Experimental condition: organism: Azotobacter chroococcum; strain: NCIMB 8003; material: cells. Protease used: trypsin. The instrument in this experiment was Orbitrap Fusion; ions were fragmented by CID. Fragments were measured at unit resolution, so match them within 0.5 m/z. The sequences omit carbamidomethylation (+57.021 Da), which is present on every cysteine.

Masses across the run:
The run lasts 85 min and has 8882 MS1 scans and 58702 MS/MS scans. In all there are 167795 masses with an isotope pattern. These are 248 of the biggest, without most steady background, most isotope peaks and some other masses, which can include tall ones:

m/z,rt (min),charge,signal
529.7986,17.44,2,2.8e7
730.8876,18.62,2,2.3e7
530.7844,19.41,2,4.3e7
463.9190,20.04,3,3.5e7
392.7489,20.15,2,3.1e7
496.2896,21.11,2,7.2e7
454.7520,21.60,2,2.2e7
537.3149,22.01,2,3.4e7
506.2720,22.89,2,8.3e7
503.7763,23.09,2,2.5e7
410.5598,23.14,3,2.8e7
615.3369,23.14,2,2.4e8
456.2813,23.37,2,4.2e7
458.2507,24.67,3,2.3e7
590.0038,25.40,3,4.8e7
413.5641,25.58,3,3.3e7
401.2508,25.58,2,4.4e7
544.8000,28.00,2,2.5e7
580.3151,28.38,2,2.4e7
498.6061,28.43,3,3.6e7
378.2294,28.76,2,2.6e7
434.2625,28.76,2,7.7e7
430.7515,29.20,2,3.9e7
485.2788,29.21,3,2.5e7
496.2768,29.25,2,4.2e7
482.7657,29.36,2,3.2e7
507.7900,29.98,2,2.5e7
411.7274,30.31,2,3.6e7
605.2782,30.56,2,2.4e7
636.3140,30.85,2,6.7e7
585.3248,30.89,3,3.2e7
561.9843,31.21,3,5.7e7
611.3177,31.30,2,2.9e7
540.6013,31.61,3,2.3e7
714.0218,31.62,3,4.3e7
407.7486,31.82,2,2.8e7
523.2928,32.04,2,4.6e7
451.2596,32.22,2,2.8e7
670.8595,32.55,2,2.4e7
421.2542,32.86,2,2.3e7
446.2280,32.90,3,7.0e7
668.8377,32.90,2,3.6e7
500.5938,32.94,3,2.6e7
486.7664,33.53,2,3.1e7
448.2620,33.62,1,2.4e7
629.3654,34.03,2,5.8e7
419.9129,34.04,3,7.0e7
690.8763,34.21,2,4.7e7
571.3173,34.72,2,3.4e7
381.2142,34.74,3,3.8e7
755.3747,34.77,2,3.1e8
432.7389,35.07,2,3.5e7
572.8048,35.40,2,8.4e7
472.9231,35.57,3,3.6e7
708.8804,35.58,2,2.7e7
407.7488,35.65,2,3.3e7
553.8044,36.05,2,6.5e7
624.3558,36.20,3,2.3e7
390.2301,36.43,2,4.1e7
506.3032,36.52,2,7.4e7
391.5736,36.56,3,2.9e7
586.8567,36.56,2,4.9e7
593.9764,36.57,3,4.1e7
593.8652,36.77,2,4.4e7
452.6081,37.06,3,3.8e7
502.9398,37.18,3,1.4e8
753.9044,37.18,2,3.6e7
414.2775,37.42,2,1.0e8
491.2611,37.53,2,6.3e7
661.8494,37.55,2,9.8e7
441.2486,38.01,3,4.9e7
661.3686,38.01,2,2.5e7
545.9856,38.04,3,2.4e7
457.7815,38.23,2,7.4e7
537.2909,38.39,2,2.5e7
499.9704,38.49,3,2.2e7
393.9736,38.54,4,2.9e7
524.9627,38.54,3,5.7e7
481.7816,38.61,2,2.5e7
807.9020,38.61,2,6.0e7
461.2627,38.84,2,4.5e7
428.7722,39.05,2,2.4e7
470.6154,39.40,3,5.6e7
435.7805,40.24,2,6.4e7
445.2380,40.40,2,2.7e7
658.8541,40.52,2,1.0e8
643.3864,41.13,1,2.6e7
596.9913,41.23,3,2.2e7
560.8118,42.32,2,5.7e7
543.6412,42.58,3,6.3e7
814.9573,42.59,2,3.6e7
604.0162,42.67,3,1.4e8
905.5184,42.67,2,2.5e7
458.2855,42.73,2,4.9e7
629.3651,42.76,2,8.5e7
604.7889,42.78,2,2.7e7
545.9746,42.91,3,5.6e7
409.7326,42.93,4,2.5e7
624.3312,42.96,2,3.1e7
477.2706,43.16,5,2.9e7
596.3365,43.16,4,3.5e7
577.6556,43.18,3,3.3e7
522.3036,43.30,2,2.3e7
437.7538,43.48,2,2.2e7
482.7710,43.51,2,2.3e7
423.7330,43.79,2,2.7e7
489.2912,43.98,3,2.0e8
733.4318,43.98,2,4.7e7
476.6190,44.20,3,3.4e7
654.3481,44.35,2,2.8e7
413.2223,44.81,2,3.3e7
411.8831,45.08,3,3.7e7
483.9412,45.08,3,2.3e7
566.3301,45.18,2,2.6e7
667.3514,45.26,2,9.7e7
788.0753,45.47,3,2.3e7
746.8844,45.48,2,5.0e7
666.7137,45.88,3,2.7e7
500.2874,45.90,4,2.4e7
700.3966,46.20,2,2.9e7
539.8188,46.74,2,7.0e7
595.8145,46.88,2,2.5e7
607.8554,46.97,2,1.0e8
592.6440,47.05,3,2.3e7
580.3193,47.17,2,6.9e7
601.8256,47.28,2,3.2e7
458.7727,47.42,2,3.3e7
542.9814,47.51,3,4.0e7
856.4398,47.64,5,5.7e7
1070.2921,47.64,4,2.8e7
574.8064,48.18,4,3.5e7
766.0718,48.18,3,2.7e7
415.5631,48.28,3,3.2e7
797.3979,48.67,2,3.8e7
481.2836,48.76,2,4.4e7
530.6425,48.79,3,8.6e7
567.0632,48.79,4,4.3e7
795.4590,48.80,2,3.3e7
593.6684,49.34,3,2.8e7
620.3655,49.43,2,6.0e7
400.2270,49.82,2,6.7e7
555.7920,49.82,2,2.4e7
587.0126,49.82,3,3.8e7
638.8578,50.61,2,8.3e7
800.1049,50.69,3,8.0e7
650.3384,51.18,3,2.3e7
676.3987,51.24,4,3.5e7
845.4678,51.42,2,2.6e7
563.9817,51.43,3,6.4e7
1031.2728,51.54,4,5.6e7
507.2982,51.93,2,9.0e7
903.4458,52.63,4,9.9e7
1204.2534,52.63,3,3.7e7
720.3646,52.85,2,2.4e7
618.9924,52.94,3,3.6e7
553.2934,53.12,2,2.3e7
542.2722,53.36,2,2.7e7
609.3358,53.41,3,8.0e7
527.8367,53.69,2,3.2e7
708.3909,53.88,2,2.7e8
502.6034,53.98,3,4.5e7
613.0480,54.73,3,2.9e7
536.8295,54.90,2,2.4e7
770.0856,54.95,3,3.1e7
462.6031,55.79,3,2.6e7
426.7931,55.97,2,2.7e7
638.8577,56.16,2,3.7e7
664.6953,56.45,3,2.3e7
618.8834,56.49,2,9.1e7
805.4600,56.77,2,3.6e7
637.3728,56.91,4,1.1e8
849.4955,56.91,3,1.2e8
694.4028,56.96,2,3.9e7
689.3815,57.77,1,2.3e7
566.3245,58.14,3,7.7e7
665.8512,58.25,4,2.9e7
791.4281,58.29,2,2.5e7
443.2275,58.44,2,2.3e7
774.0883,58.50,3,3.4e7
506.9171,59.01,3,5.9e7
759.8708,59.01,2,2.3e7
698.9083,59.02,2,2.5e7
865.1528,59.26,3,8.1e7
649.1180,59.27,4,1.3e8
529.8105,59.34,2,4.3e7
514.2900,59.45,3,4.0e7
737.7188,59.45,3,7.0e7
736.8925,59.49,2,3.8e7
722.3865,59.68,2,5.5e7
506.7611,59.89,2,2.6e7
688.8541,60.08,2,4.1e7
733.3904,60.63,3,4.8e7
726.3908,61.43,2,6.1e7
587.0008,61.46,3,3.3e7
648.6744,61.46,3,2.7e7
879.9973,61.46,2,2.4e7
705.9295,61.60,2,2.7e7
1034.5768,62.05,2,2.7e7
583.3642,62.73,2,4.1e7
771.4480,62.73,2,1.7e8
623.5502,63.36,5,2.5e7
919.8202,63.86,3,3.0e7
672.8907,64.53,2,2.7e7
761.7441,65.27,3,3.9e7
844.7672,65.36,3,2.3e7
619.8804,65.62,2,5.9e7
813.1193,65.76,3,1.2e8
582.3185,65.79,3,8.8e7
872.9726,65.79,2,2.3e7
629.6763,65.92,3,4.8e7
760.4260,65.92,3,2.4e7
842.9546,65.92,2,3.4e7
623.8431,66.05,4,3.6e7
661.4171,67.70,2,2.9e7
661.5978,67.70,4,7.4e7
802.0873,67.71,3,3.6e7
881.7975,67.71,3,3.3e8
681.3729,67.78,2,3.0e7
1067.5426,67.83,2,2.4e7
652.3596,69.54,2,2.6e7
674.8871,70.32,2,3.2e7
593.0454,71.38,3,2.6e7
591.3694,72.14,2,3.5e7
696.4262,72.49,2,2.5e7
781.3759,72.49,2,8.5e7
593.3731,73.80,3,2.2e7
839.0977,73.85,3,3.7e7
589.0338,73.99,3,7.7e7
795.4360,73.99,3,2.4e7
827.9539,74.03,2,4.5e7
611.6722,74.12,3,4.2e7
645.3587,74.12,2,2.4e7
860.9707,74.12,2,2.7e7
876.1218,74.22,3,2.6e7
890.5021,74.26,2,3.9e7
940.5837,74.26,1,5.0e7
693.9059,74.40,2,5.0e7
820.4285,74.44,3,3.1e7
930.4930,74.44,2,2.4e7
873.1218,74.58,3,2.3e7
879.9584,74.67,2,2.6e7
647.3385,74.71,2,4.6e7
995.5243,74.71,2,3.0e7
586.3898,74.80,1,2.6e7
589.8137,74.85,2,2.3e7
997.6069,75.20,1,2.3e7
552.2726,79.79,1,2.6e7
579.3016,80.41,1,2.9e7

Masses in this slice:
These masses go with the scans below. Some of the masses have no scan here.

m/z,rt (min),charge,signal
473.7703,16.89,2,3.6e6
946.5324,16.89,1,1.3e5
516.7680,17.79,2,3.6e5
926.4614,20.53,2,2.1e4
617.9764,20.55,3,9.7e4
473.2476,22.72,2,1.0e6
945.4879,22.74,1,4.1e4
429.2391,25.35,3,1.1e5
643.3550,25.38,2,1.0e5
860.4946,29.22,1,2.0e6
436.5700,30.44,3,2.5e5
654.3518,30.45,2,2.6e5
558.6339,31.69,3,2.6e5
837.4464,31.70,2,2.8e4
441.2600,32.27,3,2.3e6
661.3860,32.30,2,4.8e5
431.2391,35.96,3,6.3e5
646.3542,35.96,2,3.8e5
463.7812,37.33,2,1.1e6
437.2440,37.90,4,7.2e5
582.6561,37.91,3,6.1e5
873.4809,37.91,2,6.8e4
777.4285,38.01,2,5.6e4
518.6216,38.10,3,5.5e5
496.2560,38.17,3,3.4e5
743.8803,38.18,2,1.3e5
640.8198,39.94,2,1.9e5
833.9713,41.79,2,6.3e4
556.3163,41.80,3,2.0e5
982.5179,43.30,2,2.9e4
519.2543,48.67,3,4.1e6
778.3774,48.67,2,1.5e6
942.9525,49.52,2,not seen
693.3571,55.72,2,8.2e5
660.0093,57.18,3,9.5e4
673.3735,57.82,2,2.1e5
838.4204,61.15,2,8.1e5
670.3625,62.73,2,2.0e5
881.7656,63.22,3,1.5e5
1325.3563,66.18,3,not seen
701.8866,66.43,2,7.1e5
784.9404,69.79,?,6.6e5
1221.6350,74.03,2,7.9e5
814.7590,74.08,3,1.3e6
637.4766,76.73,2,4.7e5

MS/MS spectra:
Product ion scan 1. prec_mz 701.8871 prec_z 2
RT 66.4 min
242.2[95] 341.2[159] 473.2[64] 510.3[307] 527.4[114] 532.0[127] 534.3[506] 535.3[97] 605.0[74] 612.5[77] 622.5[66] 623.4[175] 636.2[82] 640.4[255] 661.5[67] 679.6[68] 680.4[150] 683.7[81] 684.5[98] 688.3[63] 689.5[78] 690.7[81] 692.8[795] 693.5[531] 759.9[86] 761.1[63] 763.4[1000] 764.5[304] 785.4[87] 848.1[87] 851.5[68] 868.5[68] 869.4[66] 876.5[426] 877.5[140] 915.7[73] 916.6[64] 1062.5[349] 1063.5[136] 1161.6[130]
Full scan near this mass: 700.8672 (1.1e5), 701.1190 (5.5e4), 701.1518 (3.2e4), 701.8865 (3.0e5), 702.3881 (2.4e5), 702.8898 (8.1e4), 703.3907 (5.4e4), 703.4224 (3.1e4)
Match: QLVWLGGDPVYR (prob. 90%)
Annotated peaks:
ion	m/z
b2	242.2
b3	341.2
b4-NH3	510.3
b4	527.4
y9++	532.0
y4	534.3
y4 isotope	535.3
a5	612.5
b5-H2O	622.5
b5-NH3	623.4
b5	640.4
b6-NH3	680.4
y6-H2O	688.3
y6-NH3	689.5
p-H2O++	692.8
y7	763.4
y7 isotope	764.5
b8-H2O	851.5
b8	869.4
y8	876.5
y8 isotope	877.5
y9	1062.5
y9 isotope	1063.5
y10	1161.6

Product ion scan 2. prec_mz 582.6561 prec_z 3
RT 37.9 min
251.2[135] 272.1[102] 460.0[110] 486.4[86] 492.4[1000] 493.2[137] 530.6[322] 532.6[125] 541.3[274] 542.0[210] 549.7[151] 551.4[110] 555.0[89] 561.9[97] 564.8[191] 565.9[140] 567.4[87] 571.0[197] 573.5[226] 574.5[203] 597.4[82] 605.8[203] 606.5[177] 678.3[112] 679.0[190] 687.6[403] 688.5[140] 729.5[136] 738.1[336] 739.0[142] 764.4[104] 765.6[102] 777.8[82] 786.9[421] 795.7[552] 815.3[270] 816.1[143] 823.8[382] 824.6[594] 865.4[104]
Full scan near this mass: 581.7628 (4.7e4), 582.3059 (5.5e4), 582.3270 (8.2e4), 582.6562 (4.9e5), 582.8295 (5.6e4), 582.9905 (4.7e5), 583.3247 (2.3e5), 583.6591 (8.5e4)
Match: VGDTYEVRPVELGRR (prob. 99%)
Annotated peaks:
ion	m/z
y4++	251.2
b3	272.1
y13+++	530.6
y9++	541.3
y10++	605.8
y11++	687.6
y6	729.5
y12++	738.1
b7	764.4
b14++	786.9
y13++	795.7
y14++	823.8

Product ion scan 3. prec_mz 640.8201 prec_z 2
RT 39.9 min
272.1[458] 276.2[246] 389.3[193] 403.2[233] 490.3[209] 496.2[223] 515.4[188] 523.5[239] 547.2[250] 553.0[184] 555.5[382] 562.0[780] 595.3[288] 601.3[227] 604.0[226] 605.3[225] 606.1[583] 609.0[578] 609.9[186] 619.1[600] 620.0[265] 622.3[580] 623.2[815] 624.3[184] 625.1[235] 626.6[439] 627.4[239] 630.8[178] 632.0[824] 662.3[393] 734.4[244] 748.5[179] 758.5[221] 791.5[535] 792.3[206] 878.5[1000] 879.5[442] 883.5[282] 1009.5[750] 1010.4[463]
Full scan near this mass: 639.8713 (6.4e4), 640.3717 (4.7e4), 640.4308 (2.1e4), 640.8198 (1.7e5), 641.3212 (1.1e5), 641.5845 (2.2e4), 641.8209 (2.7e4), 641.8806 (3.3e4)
Match: SAIMSEDGTITR (prob. 99%)
Annotated peaks:
ion	m/z
b3	272.1
y2	276.2
y3	389.3
b4	403.2
y4 or b5	490.3
y5	547.2
y10-H2O++	553.0
y10++	562.0
b6-H2O	601.3
b6	619.1
b6 isotope	620.0
p-H2O++	632.0
y6	662.3
b7	734.4
y7	791.5
y7 isotope	792.3
y8	878.5
y8 isotope	879.5
y9	1009.5
y9 isotope	1010.4

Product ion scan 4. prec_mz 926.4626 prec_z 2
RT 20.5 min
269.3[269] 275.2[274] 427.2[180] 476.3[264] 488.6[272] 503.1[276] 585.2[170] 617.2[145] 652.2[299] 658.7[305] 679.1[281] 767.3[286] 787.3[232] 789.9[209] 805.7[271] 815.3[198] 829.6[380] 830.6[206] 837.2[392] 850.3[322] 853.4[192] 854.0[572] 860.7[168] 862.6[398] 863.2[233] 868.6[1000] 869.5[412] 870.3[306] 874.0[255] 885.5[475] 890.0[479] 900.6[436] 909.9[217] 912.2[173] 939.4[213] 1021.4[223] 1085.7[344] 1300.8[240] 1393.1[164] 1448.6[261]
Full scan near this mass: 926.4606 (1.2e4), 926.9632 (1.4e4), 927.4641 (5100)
Match: MFGSNDDKKPAEAGEKK (prob. 95%)
Annotated peaks:
ion	m/z
y2	275.2
b6	652.2
y12++	658.7
b7	767.3
y15++	787.3
y8	829.6
y8 isotope	830.6
b16++	853.4
y10	1085.7
b14	1448.6

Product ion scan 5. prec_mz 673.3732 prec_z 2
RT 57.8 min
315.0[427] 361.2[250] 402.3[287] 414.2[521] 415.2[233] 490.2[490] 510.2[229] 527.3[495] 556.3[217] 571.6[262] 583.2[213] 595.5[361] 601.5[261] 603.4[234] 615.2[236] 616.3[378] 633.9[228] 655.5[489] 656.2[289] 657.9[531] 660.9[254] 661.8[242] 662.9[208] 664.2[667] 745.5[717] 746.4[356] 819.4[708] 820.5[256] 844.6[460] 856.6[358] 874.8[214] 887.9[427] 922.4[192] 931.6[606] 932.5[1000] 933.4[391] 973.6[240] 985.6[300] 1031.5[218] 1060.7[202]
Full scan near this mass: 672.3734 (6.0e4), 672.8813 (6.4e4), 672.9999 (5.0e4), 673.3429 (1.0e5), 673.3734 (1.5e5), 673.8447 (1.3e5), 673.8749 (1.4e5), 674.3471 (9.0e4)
Match: VGEESVETILAAK (prob. 50%); else VGEESVETIIAAK (prob. 50%)
Annotated peaks (first sequence):
ion	m/z
y4	402.3
b4	415.2
b6-H2O	583.2
y11++	595.5
y6	616.3
p-H2O++	664.2
y7	745.5
y7 isotope	746.4
y8	844.6
y9	931.6
y10	1060.7

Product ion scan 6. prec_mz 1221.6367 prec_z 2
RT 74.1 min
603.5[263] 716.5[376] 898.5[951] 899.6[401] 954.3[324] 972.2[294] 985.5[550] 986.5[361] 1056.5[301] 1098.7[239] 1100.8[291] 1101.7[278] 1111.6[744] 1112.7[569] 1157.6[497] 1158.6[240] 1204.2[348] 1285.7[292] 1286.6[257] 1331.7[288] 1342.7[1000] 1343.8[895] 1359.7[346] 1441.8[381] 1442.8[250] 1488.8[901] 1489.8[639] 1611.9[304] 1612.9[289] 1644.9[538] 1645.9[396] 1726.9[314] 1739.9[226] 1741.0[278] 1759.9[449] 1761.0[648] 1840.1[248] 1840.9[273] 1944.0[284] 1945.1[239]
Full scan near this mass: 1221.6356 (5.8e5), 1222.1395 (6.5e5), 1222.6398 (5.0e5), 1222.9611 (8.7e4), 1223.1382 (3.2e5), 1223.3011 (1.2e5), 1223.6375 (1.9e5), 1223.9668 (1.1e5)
Match: GCDASLVQGLVGQTASPALLEEAR (prob. 90%); else NGDIVAIDGVEM(ox)TPAQVLTQLNK (prob. 5%)
Annotated peaks (first sequence):
ion	m/z
y8	898.5
y8 isotope	899.6
y9	985.5
y9 isotope	986.5
y10	1056.5
b11	1100.8
y11	1157.6
y11 isotope	1158.6
y12	1285.7
y12 isotope	1286.6
y13	1342.7
y13 isotope	1343.8
y14	1441.8
y14 isotope	1442.8
y16	1611.9
y16 isotope	1612.9
y17	1739.9
y17 isotope	1741.0

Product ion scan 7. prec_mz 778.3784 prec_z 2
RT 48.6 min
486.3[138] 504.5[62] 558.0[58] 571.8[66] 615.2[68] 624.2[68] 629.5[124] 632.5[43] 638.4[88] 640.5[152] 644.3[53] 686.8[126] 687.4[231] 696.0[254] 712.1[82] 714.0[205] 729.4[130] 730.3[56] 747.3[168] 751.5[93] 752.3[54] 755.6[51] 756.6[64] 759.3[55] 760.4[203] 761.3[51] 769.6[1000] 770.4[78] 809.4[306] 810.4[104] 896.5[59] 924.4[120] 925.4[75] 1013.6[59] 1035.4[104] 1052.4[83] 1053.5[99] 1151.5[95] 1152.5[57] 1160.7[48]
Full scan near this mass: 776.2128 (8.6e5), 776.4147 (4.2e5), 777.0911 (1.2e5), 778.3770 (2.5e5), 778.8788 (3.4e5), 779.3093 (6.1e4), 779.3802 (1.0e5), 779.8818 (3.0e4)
Match: EFKVQDGKVEDDF (prob. 99%)
Annotated peaks:
ion	m/z
b4-H2O	486.3
b5-NH3	615.2
y5	624.2
b11++	638.4
y11++	640.5
b12++	696.0
y12++	714.0
b6-H2O	729.4
b6	747.3
p-H2O++	769.6
y7	809.4
y7 isotope	810.4
y8	924.4
y8 isotope	925.4
b9-H2O	1013.6
y9-NH3	1035.4
y9	1052.4
y10	1151.5
y10 isotope	1152.5

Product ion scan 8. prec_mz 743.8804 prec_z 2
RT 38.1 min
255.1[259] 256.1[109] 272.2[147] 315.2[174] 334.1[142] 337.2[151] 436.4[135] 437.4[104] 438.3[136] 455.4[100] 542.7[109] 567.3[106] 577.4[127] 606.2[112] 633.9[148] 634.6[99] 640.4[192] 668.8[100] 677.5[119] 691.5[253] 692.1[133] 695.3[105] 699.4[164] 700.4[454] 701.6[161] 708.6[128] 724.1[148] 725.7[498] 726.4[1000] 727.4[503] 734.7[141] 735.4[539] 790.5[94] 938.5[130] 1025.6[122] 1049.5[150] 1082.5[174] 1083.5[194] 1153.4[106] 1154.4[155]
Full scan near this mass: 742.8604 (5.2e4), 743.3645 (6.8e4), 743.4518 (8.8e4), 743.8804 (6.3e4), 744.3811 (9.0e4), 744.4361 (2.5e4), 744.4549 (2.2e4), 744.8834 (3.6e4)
Match: GYIAGSGWKEYQK (prob. 99%)
Annotated peaks:
ion	m/z
b3	334.1
y3	438.3
y4	567.3
y10++	577.4
b7	606.2
y11++	633.9
y5	695.3
p-H2O++	734.7
y7	938.5
y8	1025.6
b10	1049.5
y9	1082.5

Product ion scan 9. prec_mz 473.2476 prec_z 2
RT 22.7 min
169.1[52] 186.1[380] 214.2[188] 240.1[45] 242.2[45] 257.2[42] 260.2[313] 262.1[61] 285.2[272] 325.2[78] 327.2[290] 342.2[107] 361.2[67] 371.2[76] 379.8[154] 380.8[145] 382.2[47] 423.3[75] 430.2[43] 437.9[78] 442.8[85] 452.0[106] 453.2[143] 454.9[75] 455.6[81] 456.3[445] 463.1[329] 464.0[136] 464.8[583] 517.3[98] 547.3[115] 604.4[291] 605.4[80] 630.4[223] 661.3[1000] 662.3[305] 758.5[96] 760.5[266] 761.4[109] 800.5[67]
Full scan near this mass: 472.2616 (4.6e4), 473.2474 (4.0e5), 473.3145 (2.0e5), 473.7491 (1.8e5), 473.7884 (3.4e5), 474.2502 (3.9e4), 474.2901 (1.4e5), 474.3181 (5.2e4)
Match: ANVGGADVSR (prob. 99%)
Annotated peaks:
ion	m/z
b2-NH3	169.1
b2	186.1
a3	257.2
y2	262.1
b3	285.2
b4-NH3	325.2
b4	342.2
y3	361.2
a5	371.2
b5-NH3	382.2
y9++	437.9
b6-NH3	453.2
y5	547.3
y6	604.4
y6 isotope	605.4
y7	661.3
y7 isotope	662.3
y8	760.5
y8 isotope	761.4

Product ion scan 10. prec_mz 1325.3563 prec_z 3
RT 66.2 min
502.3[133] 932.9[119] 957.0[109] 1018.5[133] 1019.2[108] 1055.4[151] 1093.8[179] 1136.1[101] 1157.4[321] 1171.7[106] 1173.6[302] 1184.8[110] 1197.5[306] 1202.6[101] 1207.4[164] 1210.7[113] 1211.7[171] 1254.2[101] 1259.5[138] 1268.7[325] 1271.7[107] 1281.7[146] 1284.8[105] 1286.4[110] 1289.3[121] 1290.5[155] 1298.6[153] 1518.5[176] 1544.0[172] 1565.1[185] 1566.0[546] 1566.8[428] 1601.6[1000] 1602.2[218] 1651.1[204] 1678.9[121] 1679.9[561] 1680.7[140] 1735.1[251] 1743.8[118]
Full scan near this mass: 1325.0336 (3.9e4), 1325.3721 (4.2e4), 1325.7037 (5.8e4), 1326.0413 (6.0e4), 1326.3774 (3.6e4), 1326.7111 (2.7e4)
Match: YLVLQGVAPGQLELVSYGKERPVATGN(deam)DEQSWAQNR (prob. 25%); else YLVLQGVAPGQLELVSYGKERPVATGNDEQSWAQN(deam)R (prob. 15%); else YLVLQGVAPGQLELVSYGKERPVATGNDEQSWAQ(deam)NR (prob. 5%); else YLVLQGVAPGQLELVSYGKERPVATGNDEQ(deam)SWAQNR (prob. 5%)
Annotated peaks (first sequence):
ion	m/z
y8	1018.5
y21++	1197.5
a12	1211.7
b24++	1284.8
y28++	1566.0
y29++	1601.6
b31++ or y30++	1651.1
b32-H2O++ or y32-NH3++	1735.1
b32++ or y32++	1743.8

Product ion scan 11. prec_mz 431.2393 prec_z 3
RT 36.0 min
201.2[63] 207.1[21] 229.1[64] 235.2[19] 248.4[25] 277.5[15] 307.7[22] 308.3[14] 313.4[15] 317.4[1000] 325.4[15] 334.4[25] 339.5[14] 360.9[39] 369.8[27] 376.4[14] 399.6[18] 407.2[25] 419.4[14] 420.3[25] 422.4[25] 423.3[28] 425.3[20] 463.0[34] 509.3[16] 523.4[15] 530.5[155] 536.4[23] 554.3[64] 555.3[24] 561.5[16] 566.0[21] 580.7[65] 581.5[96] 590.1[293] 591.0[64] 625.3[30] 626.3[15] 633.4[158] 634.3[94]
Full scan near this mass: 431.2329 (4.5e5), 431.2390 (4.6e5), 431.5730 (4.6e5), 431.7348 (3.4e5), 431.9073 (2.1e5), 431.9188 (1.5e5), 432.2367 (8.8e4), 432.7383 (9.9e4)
Match: IGRPVGSAFMEK (prob. 99%)
Annotated peaks:
ion	m/z
b7++	334.4
b8++	369.8
y4-H2O	536.4
y4	554.3
y4 isotope	555.3
y11++	590.1
y5	625.3
y5 isotope	626.3

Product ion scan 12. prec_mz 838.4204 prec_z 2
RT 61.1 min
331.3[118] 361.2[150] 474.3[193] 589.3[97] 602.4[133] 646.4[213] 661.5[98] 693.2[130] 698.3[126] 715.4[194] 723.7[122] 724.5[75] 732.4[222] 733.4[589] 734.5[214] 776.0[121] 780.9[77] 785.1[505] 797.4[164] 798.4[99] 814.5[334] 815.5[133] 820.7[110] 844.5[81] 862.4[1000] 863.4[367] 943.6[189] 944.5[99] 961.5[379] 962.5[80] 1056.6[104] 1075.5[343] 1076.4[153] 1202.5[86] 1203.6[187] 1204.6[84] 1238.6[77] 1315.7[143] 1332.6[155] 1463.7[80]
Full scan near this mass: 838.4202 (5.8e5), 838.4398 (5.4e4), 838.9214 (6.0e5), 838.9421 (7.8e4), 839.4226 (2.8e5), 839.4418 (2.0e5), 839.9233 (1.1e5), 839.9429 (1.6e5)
Match: VLMEQNVESGDIWR (prob. 99%)
Annotated peaks:
ion	m/z
y2	361.2
y3	474.3
y4	589.3
y10++	602.4
y5	646.4
b6-NH3	698.3
b6	715.4
y12++	732.4
y6	733.4
y6 isotope	734.5
b7-NH3	797.4
b7-NH3 isotope	798.4
b7	814.5
b7 isotope	815.5
y7-H2O	844.5
y7	862.4
y7 isotope	863.4
b8	943.6
b8 isotope	944.5
y8	961.5
y8 isotope	962.5
y9	1075.5
y9 isotope	1076.4
b11	1202.5
y10	1203.6
y10 isotope	1204.6
b12	1315.7
y11	1332.6
y12	1463.7

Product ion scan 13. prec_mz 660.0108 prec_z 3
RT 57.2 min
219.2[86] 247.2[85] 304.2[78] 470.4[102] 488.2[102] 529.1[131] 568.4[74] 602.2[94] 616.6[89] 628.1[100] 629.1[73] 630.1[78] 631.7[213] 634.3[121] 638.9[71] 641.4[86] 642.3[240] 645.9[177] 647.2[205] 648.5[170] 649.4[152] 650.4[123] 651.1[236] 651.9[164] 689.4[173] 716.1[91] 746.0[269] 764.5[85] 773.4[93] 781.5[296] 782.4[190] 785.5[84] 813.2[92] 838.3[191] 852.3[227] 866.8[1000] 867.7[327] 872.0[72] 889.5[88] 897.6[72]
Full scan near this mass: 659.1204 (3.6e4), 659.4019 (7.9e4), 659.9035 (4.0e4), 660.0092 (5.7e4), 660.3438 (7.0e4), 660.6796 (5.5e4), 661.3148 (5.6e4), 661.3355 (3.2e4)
Match: FVGLALDLDNQSGKTDER (prob. 90%)
Annotated peaks:
ion	m/z
a2	219.2
b2	247.2
b5-H2O	470.4
b5	488.2
y11++	631.7
y5	648.5
y12++	689.4
y13++	746.0
y14++	781.5
y15++ or b16++	838.3
y16++	866.8

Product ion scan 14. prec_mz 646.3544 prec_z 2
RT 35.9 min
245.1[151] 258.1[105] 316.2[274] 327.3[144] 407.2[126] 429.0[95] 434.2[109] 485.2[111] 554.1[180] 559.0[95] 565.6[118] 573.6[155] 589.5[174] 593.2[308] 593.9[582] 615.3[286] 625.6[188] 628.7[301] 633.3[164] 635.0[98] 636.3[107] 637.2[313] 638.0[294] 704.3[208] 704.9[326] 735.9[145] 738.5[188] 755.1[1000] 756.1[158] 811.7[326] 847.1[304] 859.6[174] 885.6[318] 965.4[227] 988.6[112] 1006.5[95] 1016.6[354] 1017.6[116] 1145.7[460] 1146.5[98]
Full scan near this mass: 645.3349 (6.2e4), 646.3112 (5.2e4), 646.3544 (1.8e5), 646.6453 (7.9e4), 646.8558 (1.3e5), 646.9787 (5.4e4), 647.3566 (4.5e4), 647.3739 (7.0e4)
Match: IGRPVGSAFMEK (prob. 99%)
Annotated peaks:
ion	m/z
b3	327.3
y3	407.2
b11++	573.6
p-H2O++	637.2
b8	738.5
b9	885.6
y9	965.4
a10	988.6
b10	1016.6
b10 isotope	1017.6
b11	1145.7
b11 isotope	1146.5

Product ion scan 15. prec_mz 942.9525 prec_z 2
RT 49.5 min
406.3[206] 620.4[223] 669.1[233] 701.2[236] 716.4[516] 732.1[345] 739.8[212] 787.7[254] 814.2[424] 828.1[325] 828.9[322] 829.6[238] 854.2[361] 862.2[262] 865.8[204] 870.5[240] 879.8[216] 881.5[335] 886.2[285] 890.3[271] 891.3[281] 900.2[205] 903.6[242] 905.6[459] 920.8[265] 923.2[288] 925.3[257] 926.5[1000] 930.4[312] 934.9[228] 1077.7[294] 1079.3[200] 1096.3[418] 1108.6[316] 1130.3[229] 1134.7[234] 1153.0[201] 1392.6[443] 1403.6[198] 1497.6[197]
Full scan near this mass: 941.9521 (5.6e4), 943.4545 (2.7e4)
Match: FGNAGQSDYSAANEVLNK (prob. 60%)
Annotated peaks:
ion	m/z
y6	716.4
y7	787.7
y10	1108.6

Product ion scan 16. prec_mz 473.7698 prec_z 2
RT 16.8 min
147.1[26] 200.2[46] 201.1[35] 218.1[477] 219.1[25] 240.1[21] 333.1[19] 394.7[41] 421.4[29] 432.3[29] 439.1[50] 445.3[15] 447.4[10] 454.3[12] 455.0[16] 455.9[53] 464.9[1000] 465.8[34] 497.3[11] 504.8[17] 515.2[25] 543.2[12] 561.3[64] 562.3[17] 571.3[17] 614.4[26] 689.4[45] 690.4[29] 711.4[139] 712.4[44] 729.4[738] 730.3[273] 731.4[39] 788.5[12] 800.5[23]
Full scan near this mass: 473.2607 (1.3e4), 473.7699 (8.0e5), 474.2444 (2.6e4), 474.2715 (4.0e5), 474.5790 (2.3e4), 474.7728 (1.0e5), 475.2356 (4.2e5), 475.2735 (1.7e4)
Match: GTVKEVDAK (prob. 99%)
Annotated peaks:
ion	m/z
y1	147.1
y2-H2O	200.2
y2	218.1
b3-H2O	240.1
y7++	394.7
y4	432.3
p-H2O++	464.9
b5-H2O	497.3
b5	515.2
y5	561.3
y5 isotope	562.3
b6	614.4
y6	689.4
b7-H2O	711.4
b7	729.4
b7 isotope	730.3
b8	800.5

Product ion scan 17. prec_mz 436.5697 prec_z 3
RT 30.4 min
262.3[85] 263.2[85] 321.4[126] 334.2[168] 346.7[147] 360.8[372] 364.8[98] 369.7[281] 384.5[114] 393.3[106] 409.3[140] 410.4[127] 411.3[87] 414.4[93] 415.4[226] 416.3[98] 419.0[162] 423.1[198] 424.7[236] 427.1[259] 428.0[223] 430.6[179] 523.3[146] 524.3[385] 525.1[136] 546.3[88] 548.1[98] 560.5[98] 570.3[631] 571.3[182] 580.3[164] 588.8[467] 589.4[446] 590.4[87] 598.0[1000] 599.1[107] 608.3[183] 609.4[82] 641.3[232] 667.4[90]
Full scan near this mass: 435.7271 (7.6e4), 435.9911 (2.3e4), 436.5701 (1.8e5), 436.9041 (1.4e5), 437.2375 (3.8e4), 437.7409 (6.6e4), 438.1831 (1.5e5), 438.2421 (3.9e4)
Compared with scan 11, the neutral mass is about 15.99 Da heavier. Recurring here: scan 11's b7++ and b8++. Moved by the same mass, divided by the ion's charge: that scan's y4 to 570.3, y5 to 641.3, y11++ to 598.0.
Match: IGRPVGSAFM(ox)EK (prob. 99%)
Annotated peaks:
ion	m/z
b5++	262.3
b7++	334.2
b8-H2O++	360.8
y6++	364.8
b8++	369.7
y7++	393.3
y3	423.1
b5	523.3
y4	570.3
y4 isotope	571.3
b6	580.3
y11++	598.0
y5	641.3
b7	667.4

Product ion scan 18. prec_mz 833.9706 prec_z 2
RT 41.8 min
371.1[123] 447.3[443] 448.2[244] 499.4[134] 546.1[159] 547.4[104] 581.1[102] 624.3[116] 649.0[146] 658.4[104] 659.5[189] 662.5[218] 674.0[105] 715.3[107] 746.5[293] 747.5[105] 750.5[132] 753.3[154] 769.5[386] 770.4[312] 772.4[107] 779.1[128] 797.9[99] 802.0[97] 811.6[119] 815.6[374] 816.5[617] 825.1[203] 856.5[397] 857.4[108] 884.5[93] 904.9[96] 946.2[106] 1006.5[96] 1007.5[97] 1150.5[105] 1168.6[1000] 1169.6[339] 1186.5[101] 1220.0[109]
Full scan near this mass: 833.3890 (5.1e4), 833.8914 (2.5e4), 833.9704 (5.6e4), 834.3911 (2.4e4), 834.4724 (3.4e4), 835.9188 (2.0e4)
Match: AIADKPTNPTLGEIAR (prob. 90%)
Annotated peaks:
ion	m/z
b4	371.1
b5	499.4
y12++	649.0
y6	658.4
b8	811.6
p-H2O++	825.1
y8	856.5
y8 isotope	857.4
y11	1168.6
y11 isotope	1169.6

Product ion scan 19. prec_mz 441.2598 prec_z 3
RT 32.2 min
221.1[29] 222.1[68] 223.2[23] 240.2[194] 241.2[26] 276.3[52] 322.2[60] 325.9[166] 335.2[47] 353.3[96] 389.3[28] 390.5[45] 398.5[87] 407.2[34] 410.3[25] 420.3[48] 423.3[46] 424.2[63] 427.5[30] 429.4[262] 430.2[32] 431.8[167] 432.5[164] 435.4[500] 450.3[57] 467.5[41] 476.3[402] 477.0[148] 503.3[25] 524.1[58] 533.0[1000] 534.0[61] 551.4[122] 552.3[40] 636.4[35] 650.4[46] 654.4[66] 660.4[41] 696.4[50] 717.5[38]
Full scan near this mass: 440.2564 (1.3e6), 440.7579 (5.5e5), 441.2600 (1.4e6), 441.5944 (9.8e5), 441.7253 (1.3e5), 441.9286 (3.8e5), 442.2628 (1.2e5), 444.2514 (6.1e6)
Match: EKLATEVTKFR (prob. 99%)
Annotated peaks:
ion	m/z
b2-H2O	240.2
y2	322.2
y5++	325.9
b3-H2O	353.3
y6++	390.5
y10+++	398.5
y7-H2O++	431.8
p-H2O+++	435.4
y3	450.3
y8++	476.3
y9++	533.0
y4	551.4
y4 isotope	552.3
y5	650.4

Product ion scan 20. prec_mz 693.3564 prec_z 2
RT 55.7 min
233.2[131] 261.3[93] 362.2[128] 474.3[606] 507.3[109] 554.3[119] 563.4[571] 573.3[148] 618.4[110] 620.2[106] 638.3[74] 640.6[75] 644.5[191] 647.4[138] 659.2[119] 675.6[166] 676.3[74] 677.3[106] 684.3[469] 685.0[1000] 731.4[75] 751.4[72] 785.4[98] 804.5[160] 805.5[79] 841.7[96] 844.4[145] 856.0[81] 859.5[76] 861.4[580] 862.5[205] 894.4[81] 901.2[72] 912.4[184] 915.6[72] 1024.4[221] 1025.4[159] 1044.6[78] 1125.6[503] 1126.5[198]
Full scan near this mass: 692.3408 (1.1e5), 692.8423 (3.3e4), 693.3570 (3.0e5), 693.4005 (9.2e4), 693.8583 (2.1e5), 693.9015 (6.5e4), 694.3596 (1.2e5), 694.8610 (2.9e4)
Match: FITYGCAVGLER (prob. 99%)
Annotated peaks:
ion	m/z
a2	233.2
b2	261.3
b3	362.2
y4	474.3
b4-H2O	507.3
a5	554.3
y10++	563.4
y5	573.3
y6	644.5
p-H2O++	684.3
a7	785.4
y7	804.5
y7 isotope	805.5
y8-NH3	844.4
y8	861.4
y8 isotope	862.5
b8-H2O	894.4
b8	912.4
y9	1024.4
y9 isotope	1025.4
y10	1125.6
y10 isotope	1126.5

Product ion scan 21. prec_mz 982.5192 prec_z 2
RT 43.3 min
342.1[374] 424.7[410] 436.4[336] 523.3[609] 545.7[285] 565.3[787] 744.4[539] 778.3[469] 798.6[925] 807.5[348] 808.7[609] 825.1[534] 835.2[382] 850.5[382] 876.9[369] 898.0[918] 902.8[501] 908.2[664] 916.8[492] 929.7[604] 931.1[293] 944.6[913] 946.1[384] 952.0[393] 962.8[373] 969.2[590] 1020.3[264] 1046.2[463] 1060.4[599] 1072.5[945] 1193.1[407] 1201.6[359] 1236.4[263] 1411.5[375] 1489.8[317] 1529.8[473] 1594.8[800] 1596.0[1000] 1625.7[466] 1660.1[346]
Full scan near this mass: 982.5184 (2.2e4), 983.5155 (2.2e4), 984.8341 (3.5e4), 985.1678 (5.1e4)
Match: VAAGAPILAQQHIEETCR (prob. 75%)
Annotated peaks:
ion	m/z
y3	436.4
y4	565.3
y6	807.5
y7	944.6
b11	1020.3
y8	1072.5
y13	1594.8

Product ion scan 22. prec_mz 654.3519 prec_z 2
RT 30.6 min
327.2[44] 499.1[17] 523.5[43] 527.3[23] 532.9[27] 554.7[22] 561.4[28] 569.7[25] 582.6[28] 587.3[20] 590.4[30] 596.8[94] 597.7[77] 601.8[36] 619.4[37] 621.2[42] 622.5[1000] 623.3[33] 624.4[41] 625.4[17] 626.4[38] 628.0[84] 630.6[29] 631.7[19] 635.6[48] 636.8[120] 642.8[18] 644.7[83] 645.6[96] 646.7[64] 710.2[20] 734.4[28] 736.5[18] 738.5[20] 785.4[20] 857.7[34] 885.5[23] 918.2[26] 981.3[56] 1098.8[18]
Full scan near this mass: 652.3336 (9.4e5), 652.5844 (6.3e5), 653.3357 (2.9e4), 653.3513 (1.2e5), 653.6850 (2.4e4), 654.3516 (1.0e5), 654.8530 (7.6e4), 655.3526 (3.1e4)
Against scan 14, this peptide measures about 15.99 Da heavier. Shared peaks include scan 14's b3, b8 and b9. Moved by the same mass: scan 14's y9 to 981.3.
Match: IGRPVGSAFM(ox)EK (prob. 90%)
Annotated peaks:
ion	m/z
b3	327.2
p-H2O++	645.6
b8	738.5
b9	885.5
y9	981.3

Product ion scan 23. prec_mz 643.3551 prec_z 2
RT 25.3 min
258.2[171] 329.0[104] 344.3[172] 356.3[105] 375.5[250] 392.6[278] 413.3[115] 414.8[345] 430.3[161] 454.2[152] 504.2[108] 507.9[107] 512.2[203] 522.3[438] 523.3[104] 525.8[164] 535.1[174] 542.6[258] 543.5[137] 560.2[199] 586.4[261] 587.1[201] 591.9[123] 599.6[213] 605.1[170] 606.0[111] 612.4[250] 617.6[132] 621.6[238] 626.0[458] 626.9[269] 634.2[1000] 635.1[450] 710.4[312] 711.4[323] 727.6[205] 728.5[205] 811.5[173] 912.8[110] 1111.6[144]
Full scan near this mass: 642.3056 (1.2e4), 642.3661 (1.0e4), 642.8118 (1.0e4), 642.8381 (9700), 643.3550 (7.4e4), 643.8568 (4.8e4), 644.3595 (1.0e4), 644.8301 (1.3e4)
Match: SIQETPAERVR (prob. 95%)
Annotated peaks:
ion	m/z
b3	329.0
y3-NH3	413.3
y7++	414.8
y3	430.3
y5-H2O	612.4
p-H2O++	634.2
b7-NH3 or y6-NH3	710.4
y6 or b7	727.6
y7-NH3	811.5
b10	1111.6

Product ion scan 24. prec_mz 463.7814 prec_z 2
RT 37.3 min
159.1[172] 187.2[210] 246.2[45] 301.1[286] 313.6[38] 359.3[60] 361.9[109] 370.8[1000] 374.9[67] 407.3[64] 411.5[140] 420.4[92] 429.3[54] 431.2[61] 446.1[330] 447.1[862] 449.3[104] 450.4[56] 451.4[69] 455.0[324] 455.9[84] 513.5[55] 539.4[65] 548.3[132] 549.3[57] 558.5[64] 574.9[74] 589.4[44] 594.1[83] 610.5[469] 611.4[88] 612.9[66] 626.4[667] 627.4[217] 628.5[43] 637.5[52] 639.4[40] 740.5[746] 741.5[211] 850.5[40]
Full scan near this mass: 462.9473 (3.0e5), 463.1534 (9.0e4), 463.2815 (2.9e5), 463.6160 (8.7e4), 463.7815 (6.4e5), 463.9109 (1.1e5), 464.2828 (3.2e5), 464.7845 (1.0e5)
Match: SVNPGLIAR (prob. 99%)
Annotated peaks:
ion	m/z
a2	159.1
b2	187.2
y2	246.2
b3	301.1
y3	359.3
y7++	370.8
y8++	420.4
p-H2O++	455.0
y6	626.4
y6 isotope	627.4
y7	740.5
y7 isotope	741.5

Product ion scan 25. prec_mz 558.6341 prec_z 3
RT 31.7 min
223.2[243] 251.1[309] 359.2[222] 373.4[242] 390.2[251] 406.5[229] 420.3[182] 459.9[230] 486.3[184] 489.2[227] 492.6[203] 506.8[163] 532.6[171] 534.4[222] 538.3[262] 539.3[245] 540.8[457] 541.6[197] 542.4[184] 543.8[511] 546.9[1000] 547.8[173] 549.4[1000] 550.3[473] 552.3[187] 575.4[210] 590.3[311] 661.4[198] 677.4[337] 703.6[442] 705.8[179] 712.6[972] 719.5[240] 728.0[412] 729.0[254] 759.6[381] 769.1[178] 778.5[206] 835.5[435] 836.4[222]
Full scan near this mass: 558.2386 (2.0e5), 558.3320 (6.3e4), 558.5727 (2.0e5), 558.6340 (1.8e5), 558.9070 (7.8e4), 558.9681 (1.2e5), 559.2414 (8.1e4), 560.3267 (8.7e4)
Match: HISMKEIGTSTVQSR (prob. 99%)
Annotated peaks:
ion	m/z
a2	223.2
b2	251.1
y3	390.2
b7++	420.3
y4	489.2
y5	590.3
y6	677.4
y13++	712.6
y14++	769.1
y7	778.5
y8	835.5
y8 isotope	836.4

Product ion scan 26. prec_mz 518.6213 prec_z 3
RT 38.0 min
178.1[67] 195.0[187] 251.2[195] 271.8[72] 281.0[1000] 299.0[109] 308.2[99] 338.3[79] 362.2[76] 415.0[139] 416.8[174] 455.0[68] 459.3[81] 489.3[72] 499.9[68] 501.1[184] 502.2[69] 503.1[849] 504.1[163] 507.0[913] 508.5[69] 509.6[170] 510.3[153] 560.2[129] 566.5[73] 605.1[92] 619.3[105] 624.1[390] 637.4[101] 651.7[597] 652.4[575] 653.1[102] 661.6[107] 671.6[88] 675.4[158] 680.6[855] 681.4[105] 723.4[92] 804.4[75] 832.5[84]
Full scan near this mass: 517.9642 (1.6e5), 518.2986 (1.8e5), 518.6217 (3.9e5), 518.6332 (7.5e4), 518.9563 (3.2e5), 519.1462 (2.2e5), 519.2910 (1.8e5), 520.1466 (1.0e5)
Match: GHLDITLEDGTVKR (prob. 99%)
Annotated peaks:
ion	m/z
b2	195.0
y5++	281.0
b3	308.2
y6++	338.3
y8++	459.3
y13+++	499.9
y4	503.1
y4 isotope	504.1
y9++	509.6
y5	560.2
y10++	566.5
b6-H2O	619.3
y11++	624.1
b6	637.4
y6	675.4
y12++	680.6
y7	804.4

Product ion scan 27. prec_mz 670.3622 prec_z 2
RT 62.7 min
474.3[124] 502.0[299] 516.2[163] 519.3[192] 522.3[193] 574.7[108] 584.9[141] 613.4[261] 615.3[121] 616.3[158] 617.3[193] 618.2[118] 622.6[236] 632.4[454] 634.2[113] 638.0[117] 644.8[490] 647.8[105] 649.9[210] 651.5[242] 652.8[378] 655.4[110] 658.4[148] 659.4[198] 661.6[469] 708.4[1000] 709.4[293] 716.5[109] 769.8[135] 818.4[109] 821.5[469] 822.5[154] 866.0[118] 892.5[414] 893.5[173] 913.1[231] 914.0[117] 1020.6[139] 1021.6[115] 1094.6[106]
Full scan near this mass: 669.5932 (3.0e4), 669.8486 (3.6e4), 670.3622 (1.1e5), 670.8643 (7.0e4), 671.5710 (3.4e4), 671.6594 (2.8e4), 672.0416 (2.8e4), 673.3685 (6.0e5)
Match: YGVQALGEYLAR (prob. 99%)
Annotated peaks:
ion	m/z
b5	519.3
y4	522.3
b6-NH3	615.3
b6	632.4
y5	651.5
p-H2O++	661.6
y6	708.4
y6 isotope	709.4
b8	818.4
y7	821.5
y7 isotope	822.5
y8	892.5
y8 isotope	893.5
y9	1020.6
y9 isotope	1021.6
b10	1094.6

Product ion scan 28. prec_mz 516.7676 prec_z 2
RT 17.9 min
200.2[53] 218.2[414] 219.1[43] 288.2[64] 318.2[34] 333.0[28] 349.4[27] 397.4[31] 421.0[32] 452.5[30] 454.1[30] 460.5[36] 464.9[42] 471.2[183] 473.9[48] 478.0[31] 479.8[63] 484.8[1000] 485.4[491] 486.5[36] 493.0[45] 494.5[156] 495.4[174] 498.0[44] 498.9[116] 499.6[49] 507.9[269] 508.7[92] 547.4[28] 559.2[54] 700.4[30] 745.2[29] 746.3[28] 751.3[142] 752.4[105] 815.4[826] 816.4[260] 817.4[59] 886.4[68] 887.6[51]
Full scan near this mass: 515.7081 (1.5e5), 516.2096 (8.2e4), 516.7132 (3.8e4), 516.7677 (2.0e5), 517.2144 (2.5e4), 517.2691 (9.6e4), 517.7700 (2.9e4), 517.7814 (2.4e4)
Match: IGM(ox)RPEDAK (prob. 99%)
Annotated peaks:
ion	m/z
y2-H2O	200.2
y2	218.2
b3	318.2
y3	333.0
p-H2O++	507.9
y5	559.2
b6	700.4
b7	815.4
b7 isotope	816.4
b8	886.4

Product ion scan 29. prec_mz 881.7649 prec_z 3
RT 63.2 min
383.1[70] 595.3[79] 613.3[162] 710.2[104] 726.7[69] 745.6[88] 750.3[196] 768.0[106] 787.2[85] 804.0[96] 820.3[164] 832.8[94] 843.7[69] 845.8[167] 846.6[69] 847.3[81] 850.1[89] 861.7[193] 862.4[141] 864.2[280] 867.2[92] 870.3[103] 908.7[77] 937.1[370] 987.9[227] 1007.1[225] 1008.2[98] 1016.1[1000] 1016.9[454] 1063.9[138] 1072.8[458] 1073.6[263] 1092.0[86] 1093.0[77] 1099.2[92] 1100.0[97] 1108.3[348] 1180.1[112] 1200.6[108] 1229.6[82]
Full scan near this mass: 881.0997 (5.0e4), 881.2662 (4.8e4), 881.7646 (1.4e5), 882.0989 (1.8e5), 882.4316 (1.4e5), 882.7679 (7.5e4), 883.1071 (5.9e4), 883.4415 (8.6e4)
Match: VSELALGTGNFGTGWGYGTERDEAR (prob. 90%)
Annotated peaks:
ion	m/z
b6-H2O	595.3
b6	613.3
y16++	908.7
y17++	937.1
y18++	987.9
y19-H2O++	1007.1
y19++	1016.1
y20++	1072.8
y21-H2O++	1099.2
y21++	1108.3

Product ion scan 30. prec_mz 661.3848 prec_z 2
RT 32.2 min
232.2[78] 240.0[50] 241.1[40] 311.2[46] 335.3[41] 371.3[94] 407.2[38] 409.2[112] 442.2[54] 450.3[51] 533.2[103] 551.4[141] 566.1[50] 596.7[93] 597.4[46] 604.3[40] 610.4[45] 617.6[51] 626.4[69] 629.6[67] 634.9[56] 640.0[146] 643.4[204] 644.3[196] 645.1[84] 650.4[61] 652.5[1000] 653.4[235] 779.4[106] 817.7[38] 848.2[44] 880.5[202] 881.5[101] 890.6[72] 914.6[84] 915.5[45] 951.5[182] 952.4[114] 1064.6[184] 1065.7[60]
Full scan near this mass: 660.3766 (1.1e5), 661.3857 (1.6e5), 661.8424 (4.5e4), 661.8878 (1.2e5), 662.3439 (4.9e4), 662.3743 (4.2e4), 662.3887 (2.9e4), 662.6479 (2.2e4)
Same neutral mass as scan 19, at another charge and at about the same time. The peaks in common include that scan's y3, y4 and y5.
Match: EKLATEVTKFR (prob. 99%)
Annotated peaks:
ion	m/z
b2-H2O	240.0
b3	371.3
b4	442.2
y3	450.3
y9++ or y4-H2O	533.2
y4	551.4
y5	650.4
p-H2O++	652.5
y6	779.4
y7	880.5
y7 isotope	881.5
y8	951.5
y8 isotope	952.4
y9	1064.6
y9 isotope	1065.7

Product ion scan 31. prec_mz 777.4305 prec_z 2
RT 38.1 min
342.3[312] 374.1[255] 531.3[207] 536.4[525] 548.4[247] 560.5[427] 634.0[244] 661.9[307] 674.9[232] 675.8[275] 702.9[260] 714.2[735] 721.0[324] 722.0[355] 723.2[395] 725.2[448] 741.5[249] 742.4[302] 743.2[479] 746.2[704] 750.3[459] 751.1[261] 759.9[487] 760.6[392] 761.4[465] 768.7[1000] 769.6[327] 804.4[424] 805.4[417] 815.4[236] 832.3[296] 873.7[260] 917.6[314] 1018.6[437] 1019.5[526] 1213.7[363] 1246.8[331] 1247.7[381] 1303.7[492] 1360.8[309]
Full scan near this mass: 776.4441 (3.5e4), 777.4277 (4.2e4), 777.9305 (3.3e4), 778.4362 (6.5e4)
Match: GHLDITLEDGTVKR (prob. 90%)
Annotated peaks:
ion	m/z
b5	536.4
y5	560.5
b7	750.3
p-H2O++	768.7
y7	804.4
y8	917.6
y9	1018.6
y11	1246.8

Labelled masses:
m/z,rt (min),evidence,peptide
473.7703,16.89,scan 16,GTVKEVDAK
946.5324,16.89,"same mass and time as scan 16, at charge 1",GTVKEVDAK
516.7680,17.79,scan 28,IGM(ox)RPEDAK
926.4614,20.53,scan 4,MFGSNDDKKPAEAGEKK
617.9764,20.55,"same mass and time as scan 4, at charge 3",MFGSNDDKKPAEAGEKK
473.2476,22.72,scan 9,ANVGGADVSR
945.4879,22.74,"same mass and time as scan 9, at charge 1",ANVGGADVSR
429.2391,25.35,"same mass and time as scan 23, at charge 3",SIQETPAERVR
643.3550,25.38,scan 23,SIQETPAERVR
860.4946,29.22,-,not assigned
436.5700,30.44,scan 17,IGRPVGSAFM(ox)EK
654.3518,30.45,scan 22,IGRPVGSAFM(ox)EK
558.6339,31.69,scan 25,HISMKEIGTSTVQSR
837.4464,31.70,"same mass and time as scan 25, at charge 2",HISMKEIGTSTVQSR
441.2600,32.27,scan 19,EKLATEVTKFR
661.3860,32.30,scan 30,EKLATEVTKFR
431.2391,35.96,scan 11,IGRPVGSAFMEK
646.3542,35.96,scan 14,IGRPVGSAFMEK
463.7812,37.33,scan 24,SVNPGLIAR
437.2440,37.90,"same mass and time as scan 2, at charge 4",VGDTYEVRPVELGRR
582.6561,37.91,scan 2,VGDTYEVRPVELGRR
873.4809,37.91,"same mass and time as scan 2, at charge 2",VGDTYEVRPVELGRR
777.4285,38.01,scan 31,GHLDITLEDGTVKR
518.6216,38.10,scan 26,GHLDITLEDGTVKR
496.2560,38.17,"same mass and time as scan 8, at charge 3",GYIAGSGWKEYQK
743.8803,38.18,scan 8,GYIAGSGWKEYQK
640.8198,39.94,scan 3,SAIMSEDGTITR
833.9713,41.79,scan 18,AIADKPTNPTLGEIAR
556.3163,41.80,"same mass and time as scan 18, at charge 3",AIADKPTNPTLGEIAR
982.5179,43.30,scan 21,VAAGAPILAQQHIEETCR (uncertain)
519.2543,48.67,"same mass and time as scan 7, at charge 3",EFKVQDGKVEDDF
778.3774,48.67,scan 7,EFKVQDGKVEDDF
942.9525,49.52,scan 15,FGNAGQSDYSAANEVLNK (uncertain)
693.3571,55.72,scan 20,FITYGCAVGLER
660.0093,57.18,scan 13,FVGLALDLDNQSGKTDER
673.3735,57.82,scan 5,VGEESVETILAAK (I or L uncertain)
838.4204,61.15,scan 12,VLMEQNVESGDIWR
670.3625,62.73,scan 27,YGVQALGEYLAR
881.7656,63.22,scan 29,VSELALGTGNFGTGWGYGTERDEAR
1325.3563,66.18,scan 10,YLVLQGVAPGQLELVSYGKERPVATGN(deam)DEQSWAQNR (only a guess)
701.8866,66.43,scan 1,QLVWLGGDPVYR
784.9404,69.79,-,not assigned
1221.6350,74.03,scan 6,GCDASLVQGLVGQTASPALLEEAR
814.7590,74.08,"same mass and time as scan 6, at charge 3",GCDASLVQGLVGQTASPALLEEAR
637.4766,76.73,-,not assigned